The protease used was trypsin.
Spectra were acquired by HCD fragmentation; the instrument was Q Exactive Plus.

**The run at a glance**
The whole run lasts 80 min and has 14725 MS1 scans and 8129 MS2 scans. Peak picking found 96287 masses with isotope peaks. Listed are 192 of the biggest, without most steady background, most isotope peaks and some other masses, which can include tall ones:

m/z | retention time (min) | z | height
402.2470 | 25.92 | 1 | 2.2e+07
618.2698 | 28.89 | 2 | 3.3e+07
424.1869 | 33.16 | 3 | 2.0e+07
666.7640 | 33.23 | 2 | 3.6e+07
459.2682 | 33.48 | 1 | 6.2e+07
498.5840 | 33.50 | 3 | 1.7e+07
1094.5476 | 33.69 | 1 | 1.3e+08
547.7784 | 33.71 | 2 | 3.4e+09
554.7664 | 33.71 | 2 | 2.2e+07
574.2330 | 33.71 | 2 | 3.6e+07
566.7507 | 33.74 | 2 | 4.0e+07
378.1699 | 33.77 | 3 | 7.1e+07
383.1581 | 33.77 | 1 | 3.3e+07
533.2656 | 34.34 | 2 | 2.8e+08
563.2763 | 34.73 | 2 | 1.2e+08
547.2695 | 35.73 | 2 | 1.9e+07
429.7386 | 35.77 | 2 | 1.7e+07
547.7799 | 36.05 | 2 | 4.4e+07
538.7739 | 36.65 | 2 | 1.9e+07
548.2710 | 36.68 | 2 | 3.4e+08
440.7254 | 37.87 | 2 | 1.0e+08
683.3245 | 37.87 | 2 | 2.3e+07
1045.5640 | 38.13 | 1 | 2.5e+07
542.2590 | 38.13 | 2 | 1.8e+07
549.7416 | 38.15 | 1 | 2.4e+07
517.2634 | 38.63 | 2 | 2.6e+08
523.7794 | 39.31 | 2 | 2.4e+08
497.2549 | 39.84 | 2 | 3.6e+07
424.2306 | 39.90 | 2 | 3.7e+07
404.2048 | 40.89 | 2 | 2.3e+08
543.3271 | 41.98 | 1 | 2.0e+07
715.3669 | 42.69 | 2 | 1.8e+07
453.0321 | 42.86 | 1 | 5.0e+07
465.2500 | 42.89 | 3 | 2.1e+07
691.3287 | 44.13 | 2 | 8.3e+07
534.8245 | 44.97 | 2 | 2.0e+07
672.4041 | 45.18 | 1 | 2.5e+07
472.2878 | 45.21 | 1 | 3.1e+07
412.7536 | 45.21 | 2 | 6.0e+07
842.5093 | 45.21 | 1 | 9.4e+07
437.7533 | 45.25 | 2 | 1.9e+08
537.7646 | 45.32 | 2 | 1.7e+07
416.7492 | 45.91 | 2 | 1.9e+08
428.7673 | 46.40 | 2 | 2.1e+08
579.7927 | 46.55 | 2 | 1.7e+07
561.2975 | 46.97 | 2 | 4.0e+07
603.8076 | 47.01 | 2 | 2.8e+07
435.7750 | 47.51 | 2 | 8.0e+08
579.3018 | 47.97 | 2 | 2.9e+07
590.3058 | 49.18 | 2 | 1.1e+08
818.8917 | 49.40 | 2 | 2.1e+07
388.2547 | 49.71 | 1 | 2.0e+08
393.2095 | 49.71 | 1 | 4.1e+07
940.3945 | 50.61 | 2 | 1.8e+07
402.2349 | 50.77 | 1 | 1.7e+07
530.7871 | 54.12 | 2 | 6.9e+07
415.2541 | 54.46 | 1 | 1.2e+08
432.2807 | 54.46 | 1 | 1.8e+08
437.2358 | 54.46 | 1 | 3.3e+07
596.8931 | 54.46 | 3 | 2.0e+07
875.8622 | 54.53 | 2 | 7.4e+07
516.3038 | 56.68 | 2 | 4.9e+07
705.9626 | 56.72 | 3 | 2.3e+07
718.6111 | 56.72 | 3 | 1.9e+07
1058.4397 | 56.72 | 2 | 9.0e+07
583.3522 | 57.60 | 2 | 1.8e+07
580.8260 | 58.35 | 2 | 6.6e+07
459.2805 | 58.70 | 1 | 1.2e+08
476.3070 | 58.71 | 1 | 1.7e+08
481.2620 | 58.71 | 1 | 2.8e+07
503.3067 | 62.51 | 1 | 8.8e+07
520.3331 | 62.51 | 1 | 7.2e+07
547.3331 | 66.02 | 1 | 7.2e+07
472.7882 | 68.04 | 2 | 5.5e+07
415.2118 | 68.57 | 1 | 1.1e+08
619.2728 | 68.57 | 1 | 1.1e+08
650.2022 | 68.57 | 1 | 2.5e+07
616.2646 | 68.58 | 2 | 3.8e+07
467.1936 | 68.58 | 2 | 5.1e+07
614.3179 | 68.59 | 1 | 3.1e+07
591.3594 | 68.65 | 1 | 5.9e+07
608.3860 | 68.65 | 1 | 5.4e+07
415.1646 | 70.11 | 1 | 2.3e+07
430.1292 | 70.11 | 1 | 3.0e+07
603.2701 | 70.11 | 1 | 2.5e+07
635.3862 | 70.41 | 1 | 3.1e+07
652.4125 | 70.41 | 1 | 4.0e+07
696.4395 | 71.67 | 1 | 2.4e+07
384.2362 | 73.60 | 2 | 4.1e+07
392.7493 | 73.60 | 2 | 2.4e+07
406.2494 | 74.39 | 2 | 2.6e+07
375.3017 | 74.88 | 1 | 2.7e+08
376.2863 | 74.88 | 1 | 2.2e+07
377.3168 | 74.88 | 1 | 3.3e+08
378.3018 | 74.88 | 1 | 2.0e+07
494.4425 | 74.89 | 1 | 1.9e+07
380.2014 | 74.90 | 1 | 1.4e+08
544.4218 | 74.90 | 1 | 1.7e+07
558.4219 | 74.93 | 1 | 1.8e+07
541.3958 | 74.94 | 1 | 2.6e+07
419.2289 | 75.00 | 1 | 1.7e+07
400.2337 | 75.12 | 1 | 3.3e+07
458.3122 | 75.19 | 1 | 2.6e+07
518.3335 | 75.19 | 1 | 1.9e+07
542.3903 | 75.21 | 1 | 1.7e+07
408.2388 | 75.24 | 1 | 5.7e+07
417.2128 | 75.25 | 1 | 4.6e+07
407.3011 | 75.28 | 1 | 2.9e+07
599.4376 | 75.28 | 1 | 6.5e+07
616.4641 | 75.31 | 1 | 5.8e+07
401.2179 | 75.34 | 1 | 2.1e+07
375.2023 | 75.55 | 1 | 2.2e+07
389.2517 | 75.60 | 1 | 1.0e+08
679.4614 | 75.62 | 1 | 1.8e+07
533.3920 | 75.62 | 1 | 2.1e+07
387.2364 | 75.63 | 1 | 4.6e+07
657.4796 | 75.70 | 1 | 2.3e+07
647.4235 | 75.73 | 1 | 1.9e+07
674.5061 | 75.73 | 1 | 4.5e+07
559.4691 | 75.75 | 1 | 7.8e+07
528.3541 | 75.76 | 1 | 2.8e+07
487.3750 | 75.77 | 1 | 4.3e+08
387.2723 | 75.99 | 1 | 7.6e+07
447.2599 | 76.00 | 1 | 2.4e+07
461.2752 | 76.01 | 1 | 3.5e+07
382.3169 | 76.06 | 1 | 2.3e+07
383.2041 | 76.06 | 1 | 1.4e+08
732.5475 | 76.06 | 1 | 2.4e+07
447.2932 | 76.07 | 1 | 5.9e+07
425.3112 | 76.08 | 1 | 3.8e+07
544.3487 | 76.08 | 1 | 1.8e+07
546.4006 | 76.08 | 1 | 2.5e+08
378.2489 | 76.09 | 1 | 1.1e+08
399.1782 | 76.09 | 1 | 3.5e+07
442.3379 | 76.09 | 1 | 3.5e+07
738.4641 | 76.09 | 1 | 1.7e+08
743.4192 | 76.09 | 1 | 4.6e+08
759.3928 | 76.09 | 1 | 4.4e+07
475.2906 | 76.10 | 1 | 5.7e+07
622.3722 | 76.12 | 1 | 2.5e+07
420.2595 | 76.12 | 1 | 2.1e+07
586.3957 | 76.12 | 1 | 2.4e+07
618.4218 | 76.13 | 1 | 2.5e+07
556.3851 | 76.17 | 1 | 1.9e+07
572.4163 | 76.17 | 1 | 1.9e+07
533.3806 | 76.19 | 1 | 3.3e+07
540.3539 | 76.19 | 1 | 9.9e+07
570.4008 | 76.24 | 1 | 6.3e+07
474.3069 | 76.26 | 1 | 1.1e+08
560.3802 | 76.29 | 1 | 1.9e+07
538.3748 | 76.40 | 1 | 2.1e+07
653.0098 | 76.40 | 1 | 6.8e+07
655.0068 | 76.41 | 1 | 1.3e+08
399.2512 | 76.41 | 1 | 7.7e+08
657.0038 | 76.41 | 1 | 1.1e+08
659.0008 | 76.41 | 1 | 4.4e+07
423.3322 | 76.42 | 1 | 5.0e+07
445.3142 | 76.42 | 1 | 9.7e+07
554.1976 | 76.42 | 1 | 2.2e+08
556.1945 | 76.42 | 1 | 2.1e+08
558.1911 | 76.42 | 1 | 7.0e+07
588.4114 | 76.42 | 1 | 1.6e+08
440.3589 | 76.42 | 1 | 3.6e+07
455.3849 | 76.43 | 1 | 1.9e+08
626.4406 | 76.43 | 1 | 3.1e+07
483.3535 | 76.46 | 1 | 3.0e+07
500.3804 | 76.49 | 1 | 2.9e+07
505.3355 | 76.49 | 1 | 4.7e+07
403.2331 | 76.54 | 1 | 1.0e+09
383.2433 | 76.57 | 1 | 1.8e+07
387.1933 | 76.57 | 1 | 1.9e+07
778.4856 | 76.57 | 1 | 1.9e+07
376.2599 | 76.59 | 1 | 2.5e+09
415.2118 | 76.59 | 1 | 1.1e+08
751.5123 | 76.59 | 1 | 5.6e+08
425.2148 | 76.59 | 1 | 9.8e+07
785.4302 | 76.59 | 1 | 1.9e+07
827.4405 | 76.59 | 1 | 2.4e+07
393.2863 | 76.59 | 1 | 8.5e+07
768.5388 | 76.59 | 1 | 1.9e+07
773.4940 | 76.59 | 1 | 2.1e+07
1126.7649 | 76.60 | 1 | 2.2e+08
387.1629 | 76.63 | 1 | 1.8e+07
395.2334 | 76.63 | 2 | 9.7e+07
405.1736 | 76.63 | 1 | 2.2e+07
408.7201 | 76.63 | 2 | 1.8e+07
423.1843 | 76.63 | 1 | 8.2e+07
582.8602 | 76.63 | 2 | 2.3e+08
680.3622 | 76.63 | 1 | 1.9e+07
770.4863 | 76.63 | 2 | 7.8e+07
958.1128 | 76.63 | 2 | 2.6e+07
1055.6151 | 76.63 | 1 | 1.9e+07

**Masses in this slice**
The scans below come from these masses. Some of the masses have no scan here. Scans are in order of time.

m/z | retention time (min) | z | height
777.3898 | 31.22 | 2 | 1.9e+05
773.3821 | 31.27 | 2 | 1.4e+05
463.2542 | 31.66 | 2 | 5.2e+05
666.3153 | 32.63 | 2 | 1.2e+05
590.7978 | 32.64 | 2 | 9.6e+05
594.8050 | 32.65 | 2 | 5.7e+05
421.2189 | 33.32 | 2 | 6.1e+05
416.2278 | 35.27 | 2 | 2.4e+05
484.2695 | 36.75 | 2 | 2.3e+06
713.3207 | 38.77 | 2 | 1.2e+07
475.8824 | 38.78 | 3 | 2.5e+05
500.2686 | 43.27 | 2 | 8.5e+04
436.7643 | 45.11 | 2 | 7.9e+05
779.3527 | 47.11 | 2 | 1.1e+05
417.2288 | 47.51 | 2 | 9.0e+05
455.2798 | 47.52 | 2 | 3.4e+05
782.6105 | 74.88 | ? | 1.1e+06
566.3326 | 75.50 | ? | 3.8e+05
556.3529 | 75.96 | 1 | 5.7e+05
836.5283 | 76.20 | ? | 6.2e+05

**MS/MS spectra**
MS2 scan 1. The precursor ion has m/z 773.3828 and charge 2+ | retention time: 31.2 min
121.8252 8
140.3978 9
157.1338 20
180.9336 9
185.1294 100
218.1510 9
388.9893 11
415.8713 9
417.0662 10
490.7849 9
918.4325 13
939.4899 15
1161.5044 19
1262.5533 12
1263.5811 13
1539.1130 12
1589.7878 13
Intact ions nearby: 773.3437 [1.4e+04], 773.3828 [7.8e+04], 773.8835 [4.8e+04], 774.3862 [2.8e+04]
Peak annotations:
157.1338: a2
185.1294: b2
218.1510: y2
918.4325: y8
Best match: IAVTGGENNENTQAK (90%)

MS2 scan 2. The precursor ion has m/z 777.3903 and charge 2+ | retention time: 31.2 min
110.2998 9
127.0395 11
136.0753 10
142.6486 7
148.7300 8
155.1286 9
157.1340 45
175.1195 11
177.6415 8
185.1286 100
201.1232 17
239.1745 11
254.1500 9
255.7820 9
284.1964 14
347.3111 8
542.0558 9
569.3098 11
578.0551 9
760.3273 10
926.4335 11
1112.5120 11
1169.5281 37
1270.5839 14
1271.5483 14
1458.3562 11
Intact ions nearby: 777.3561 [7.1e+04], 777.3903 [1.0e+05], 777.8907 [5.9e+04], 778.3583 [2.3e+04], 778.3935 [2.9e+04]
Peak annotations:
155.1286: y1
157.1340: a2
185.1286: b2
201.1232: int. VT
284.1964: b3
569.3098: y5
926.4335: y8
1112.5120: y10
1169.5281: y11
1270.5839: y12
Best match: IAVTGGENNENTQAK[+8.0142] (99%)

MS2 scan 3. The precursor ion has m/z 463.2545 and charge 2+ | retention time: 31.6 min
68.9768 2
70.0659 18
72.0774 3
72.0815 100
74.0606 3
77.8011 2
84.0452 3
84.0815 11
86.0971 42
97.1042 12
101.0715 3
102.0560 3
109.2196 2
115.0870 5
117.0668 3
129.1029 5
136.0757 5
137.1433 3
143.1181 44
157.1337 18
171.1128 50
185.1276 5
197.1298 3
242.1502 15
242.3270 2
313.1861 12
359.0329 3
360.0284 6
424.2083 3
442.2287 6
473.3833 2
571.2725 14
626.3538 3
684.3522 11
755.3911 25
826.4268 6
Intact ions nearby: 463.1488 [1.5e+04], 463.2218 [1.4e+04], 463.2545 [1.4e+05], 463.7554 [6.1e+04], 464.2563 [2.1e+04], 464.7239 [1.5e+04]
Peak annotations:
72.0815: immonium V
84.0452: immonium E-H2O
86.0971: immonium L/I
101.0715: immonium Q
102.0560: immonium E
143.1181: a2
171.1128: b2
185.1276: y1
242.1502: b3
313.1861: y2
442.2287: y3
571.2725: y4
684.3522: y5
755.3911: y6
826.4268: y7
Best match: VAALEEQR[+10.0083] (99%)

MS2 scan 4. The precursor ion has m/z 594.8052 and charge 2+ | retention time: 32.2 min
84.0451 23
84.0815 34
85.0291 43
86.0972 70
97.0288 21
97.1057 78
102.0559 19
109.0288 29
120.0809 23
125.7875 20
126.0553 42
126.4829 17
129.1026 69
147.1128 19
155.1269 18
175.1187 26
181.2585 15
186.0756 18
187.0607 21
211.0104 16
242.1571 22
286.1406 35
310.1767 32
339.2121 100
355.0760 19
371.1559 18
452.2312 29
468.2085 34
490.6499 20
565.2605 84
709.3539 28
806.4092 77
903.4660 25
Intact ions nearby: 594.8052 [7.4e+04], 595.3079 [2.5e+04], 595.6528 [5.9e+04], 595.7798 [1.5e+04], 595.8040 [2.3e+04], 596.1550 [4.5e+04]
Peak annotations:
155.1269: y1
242.1571: y2
286.1406: b3
339.2121: y3
371.1559: int. PSAD
452.2312: y9 2+
468.2085: int. PPSAD
565.2605: int. PPPSAD
709.3539: y7
806.4092: y8
903.4660: y9
Best match: ADVPPPSADPSK[+8.0142] (99%)

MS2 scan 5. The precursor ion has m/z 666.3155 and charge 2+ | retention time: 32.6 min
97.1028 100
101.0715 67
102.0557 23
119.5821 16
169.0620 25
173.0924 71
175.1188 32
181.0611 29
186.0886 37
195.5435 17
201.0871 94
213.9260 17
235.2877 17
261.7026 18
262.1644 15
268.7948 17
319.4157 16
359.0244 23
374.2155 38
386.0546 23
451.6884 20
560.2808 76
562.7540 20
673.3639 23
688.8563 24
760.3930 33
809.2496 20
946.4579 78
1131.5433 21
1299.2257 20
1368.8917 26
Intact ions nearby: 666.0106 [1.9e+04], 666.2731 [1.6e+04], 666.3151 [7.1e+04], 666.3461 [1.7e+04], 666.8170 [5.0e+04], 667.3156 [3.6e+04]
Peak annotations:
101.0715: immonium Q
102.0557: immonium E
173.0924: a2
175.1188: y1
186.0886: int. GQ
201.0871: b2
374.2155: y3
560.2808: y5
673.3639: y6
760.3930: y7
946.4579: y9
1131.5433: y11
Best match: AEGQGESLADQAR (99%)

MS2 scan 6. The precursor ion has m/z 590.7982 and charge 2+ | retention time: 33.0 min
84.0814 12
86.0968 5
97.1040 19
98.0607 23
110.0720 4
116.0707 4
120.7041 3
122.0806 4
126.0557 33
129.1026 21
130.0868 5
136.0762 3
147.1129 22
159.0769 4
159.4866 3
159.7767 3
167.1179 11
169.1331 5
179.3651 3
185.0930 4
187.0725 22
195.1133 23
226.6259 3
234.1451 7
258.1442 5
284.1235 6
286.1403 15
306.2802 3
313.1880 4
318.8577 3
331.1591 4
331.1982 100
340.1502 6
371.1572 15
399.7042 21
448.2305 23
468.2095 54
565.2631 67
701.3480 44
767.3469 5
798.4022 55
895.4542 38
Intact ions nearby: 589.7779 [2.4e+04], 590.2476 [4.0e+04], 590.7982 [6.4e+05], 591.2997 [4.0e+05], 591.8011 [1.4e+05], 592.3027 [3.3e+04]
Against scan 4, this peptide measures about 8.01 Da lighter. The peaks in common include scan 4's b3. Moved by the same mass: that scan's y1 to 147.1129, y2 to 234.1451, y3 to 331.1982, y7 to 701.3480, y8 to 798.4022.
Peak annotations:
84.0814: immonium K-NH3
129.1026: y1-H2O
130.0868: y1-NH3
147.1129: y1
159.0769: a2
167.1179: int. PP-CO
185.0930: int. PS
187.0725: b2
195.1133: int. PP
234.1451: y2
258.1442: a3
284.1235: int. ADP
286.1403: b3
313.1880: y3-H2O
331.1982: y3
371.1572: int. PSAD
399.7042: y8 2+
448.2305: y9 2+
468.2095: int. PPSAD
565.2631: int. PPPSAD
701.3480: y7
798.4022: y8
895.4542: y9
Best match: ADVPPPSADPSK (99%)

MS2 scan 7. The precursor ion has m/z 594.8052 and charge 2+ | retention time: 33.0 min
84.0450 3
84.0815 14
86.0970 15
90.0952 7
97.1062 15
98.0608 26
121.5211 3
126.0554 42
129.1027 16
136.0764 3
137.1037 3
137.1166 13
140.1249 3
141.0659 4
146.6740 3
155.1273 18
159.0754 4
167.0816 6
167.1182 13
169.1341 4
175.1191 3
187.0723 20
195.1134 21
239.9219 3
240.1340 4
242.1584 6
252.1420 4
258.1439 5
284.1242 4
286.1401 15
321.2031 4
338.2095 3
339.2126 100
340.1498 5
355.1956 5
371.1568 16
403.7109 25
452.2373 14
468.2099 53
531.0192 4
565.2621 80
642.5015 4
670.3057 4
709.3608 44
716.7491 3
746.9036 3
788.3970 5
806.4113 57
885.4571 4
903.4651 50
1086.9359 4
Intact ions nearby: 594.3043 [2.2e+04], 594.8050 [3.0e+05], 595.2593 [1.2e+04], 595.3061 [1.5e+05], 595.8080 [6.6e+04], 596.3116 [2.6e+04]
The same precursor as scan 4. Shared peaks include scan 4's b3, y1, y2, y3, y7, y8, y9 and y9 2+.
Peak annotations:
137.1166: y1-H2O
155.1273: y1
159.0754: a2
167.1182: int. PP-CO
187.0723: b2
195.1134: int. PP
242.1584: y2
258.1439: a3
284.1242: int. ADP
286.1401: b3
321.2031: y3-H2O
339.2126: y3
371.1568: int. PSAD
403.7109: y8 2+
452.2373: y9 2+
468.2099: int. PPSAD
565.2621: int. PPPSAD
709.3608: y7
788.3970: y8-H2O
806.4113: y8
885.4571: y9-H2O
903.4651: y9
Best match: ADVPPPSADPSK[+8.0142] (99%)

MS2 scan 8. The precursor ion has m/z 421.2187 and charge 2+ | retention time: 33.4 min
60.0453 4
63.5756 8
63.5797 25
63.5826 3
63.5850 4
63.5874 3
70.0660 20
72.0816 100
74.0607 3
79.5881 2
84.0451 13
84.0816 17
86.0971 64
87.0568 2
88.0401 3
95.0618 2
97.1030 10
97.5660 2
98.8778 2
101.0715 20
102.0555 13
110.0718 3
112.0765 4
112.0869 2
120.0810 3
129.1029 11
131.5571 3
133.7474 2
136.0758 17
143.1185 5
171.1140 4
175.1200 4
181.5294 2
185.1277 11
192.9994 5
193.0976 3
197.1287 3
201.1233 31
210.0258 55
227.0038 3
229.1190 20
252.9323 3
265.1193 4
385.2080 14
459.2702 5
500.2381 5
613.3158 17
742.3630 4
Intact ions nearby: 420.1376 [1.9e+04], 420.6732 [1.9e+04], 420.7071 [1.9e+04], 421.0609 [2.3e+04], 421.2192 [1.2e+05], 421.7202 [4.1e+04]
Peak annotations:
72.0816: immonium V
84.0451: immonium E-H2O
86.0971: immonium L/I
88.0401: immonium D
102.0555: immonium E
185.1277: y1
201.1233: a2
229.1190: b2
385.2080: y3
500.2381: y4
613.3158: y5
742.3630: y6
Best match: VELDAER[+10.0083] (99%)

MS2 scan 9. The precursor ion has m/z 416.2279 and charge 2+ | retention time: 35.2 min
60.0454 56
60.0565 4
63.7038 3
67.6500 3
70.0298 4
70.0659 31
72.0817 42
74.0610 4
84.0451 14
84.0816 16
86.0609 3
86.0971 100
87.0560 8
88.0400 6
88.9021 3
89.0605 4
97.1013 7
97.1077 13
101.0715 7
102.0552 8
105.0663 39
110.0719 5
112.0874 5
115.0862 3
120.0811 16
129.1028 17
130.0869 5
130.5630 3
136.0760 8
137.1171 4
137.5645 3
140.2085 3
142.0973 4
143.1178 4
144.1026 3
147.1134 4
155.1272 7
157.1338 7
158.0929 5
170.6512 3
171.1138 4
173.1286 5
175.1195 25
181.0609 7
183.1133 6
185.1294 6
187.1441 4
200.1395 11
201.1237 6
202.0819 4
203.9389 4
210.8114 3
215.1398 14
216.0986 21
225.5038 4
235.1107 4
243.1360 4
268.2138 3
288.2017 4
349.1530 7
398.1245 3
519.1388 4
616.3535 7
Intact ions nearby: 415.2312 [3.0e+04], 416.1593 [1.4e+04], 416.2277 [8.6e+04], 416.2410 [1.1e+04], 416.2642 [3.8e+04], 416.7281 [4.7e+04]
Peak annotations: none
Best match: no peptide assigned

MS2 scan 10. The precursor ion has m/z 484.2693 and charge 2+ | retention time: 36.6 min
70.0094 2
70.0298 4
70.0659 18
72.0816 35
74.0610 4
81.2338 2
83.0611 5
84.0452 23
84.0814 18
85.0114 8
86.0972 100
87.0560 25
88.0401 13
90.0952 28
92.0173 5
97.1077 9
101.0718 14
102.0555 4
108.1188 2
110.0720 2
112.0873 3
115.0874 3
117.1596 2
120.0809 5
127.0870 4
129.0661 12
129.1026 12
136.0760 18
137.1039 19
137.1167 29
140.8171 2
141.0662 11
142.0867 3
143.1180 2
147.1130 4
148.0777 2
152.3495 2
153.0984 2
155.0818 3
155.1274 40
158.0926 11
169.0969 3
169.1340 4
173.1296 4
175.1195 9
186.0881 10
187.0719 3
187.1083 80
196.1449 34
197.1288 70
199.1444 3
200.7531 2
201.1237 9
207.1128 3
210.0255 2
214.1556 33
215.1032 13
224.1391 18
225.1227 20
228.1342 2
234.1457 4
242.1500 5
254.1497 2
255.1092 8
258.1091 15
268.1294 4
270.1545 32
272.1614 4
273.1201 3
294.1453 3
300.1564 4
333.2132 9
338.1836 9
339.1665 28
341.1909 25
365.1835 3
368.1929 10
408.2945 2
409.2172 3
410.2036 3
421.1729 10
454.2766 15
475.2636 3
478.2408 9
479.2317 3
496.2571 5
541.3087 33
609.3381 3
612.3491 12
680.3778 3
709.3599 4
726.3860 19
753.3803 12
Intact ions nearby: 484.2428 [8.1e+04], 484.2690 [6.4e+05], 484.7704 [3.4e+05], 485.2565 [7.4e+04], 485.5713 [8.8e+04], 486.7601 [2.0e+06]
Peak annotations:
84.0452: immonium Q-NH3
86.0972: immonium L/I
87.0560: immonium N
88.0401: immonium D
101.0718: a1
137.1167: y1-H2O
155.1274: y1
214.1556: a2
224.1391: b2-H2O
225.1227: b2-NH3
242.1500: b2
254.1497: int. ASL-H2O
255.1092: int. NAS-H2O
270.1545: y2
272.1614: int. ASL
273.1201: int. NAS
300.1564: int. LAD
338.1836: b3-H2O
339.1665: b3-NH3
341.1909: y3
409.2172: b4-H2O
410.2036: b4-NH3
454.2766: y4
475.2636: prec-H2O 2+
496.2571: b5-H2O
541.3087: y5
609.3381: b6-H2O
612.3491: y6
680.3778: b7-H2O
709.3599: y7-NH3
726.3860: y7
Best match: QLNASLADK[+8.0142] (99%)

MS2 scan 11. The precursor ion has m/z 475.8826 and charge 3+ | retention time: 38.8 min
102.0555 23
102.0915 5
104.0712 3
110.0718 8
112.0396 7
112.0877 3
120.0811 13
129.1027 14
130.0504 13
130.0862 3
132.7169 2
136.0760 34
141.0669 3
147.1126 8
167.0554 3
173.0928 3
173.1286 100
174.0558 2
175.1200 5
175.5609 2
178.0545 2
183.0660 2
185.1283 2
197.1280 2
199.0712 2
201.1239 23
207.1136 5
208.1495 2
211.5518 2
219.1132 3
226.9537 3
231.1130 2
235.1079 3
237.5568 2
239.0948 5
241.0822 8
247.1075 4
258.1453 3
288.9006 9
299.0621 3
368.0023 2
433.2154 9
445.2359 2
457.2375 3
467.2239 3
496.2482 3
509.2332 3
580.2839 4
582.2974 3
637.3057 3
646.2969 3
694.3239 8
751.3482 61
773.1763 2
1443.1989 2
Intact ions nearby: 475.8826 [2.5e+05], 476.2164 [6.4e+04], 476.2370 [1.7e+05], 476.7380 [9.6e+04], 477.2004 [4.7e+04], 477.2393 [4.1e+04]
Peak annotations:
102.0555: a1
110.0718: immonium H
129.1027: y1-H2O
130.0504: b1
130.0862: y1-NH3
136.0760: immonium Y
147.1126: y1
241.0822: b2-H2O
467.2239: y8 2+
509.2332: y4
582.2974: y5-CH4SO
646.2969: y5
Best match: [+42.0106]-SEYASSIHSQM[+15.9949]K (90%)

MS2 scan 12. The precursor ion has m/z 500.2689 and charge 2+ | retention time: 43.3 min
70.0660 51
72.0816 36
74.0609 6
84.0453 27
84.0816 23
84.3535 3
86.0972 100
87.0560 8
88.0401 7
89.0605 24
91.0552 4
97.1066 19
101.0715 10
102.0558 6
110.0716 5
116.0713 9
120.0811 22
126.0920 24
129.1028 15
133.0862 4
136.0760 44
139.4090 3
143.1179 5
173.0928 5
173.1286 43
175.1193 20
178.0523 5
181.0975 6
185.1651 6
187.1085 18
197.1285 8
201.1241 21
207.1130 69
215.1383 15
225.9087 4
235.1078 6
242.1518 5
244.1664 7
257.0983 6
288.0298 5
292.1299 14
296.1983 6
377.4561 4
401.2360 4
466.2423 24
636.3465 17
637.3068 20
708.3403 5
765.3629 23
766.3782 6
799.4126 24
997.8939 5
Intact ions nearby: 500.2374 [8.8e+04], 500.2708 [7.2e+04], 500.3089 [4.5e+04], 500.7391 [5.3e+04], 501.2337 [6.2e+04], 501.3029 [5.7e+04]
Peak annotations: none
Best match: no peptide assigned

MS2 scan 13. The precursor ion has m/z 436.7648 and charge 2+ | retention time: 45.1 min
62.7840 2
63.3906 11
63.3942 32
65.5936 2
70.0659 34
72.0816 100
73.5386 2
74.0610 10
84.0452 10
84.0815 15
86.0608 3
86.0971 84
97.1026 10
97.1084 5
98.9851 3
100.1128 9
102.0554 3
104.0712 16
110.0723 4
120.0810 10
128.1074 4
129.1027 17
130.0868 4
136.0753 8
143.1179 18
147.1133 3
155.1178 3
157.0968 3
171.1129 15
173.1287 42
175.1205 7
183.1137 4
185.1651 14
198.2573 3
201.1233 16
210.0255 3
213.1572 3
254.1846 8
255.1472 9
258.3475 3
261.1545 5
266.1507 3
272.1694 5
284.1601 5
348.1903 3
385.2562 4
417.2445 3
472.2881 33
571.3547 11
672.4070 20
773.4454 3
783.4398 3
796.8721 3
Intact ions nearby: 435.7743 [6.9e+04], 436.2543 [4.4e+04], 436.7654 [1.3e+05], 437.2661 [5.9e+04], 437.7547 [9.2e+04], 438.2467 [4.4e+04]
Peak annotations: none
Best match: unidentified

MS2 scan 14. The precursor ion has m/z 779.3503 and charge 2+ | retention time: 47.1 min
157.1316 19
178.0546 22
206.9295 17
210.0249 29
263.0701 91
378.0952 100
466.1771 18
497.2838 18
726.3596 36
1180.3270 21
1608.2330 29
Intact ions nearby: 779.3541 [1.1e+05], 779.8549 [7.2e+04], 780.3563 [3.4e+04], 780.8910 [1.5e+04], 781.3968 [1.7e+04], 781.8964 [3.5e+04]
Peak annotations:
263.0701: b2
378.0952: b3
497.2838: y4
726.3596: y6
Best match: M[+15.9949]DDLNNLNDDNLK[+8.0142] (80%)

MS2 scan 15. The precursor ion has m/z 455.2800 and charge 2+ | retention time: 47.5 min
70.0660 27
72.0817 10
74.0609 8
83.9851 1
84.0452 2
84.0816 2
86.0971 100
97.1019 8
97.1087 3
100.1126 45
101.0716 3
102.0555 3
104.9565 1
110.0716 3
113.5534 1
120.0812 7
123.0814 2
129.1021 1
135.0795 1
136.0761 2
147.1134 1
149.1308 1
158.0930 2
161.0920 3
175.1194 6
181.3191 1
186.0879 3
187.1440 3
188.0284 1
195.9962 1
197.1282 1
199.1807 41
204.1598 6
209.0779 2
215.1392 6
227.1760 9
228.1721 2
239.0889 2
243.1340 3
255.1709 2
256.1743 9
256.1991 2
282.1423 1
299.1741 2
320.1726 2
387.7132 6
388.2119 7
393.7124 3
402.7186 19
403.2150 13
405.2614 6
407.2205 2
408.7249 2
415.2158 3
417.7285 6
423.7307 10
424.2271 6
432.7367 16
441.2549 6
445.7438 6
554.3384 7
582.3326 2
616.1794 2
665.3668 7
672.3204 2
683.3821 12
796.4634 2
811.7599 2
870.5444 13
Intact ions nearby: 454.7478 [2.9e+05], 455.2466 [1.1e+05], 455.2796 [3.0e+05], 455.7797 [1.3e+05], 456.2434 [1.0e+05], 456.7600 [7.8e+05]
Peak annotations:
74.0609: immonium T
84.0452: immonium E-H2O
86.0971: immonium L/I
101.0716: immonium Q
102.0555: immonium E
199.1807: a2
227.1760: b2
256.1743: y2
424.2271: y4-NH3
441.2549: y4
554.3384: y5
665.3668: y6-H2O
683.3821: y6
796.4634: y7
Best match: LLELGQTK[+8.0142] (75%)

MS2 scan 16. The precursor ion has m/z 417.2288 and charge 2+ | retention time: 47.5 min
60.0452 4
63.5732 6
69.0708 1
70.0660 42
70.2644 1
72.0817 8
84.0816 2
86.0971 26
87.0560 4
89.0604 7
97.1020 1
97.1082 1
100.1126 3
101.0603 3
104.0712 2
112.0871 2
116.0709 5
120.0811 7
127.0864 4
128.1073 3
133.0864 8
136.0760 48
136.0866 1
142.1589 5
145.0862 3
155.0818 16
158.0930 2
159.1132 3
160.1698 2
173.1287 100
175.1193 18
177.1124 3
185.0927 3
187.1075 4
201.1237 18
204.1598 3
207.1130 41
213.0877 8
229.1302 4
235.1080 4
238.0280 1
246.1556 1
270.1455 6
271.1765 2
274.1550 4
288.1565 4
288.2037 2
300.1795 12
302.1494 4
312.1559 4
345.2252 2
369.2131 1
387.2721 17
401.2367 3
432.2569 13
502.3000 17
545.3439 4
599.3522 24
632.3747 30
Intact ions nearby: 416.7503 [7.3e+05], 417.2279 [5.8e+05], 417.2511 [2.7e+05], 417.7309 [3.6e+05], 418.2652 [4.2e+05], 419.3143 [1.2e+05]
Peak annotations:
70.0660: immonium P
72.0817: immonium V
86.0971: immonium L/I
112.0871: immonium R-NH3
136.0760: immonium Y
158.0930: y1-NH3
175.1193: y1
185.0927: int. PD-CO
207.1130: a2
213.0877: int. PD
235.1080: b2
271.1765: y2-NH3
288.2037: y2
300.1795: y5 2+
312.1559: int. PDV
387.2721: y3
502.3000: y4
599.3522: y5
Best match: AYPDVLR (90%)

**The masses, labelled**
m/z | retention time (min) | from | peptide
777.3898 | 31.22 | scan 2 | IAVTGGENNENTQAK[+8.0142]
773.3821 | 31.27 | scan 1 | IAVTGGENNENTQAK
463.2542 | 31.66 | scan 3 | VAALEEQR[+10.0083]
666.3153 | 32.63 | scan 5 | AEGQGESLADQAR
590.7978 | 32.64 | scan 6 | ADVPPPSADPSK
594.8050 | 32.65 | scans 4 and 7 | ADVPPPSADPSK[+8.0142]
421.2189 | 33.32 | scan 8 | VELDAER[+10.0083]
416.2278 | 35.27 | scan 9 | unknown
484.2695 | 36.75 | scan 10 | QLNASLADK[+8.0142]
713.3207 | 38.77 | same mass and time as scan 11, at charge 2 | [+42.0106]-SEYASSIHSQM[+15.9949]K
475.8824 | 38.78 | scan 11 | [+42.0106]-SEYASSIHSQM[+15.9949]K
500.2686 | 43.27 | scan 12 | unknown
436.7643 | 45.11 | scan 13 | unknown
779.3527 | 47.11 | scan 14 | M[+15.9949]DDLNNLNDDNLK[+8.0142] (uncertain)
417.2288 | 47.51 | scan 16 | AYPDVLR
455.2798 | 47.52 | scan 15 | LLELGQTK[+8.0142] (uncertain)
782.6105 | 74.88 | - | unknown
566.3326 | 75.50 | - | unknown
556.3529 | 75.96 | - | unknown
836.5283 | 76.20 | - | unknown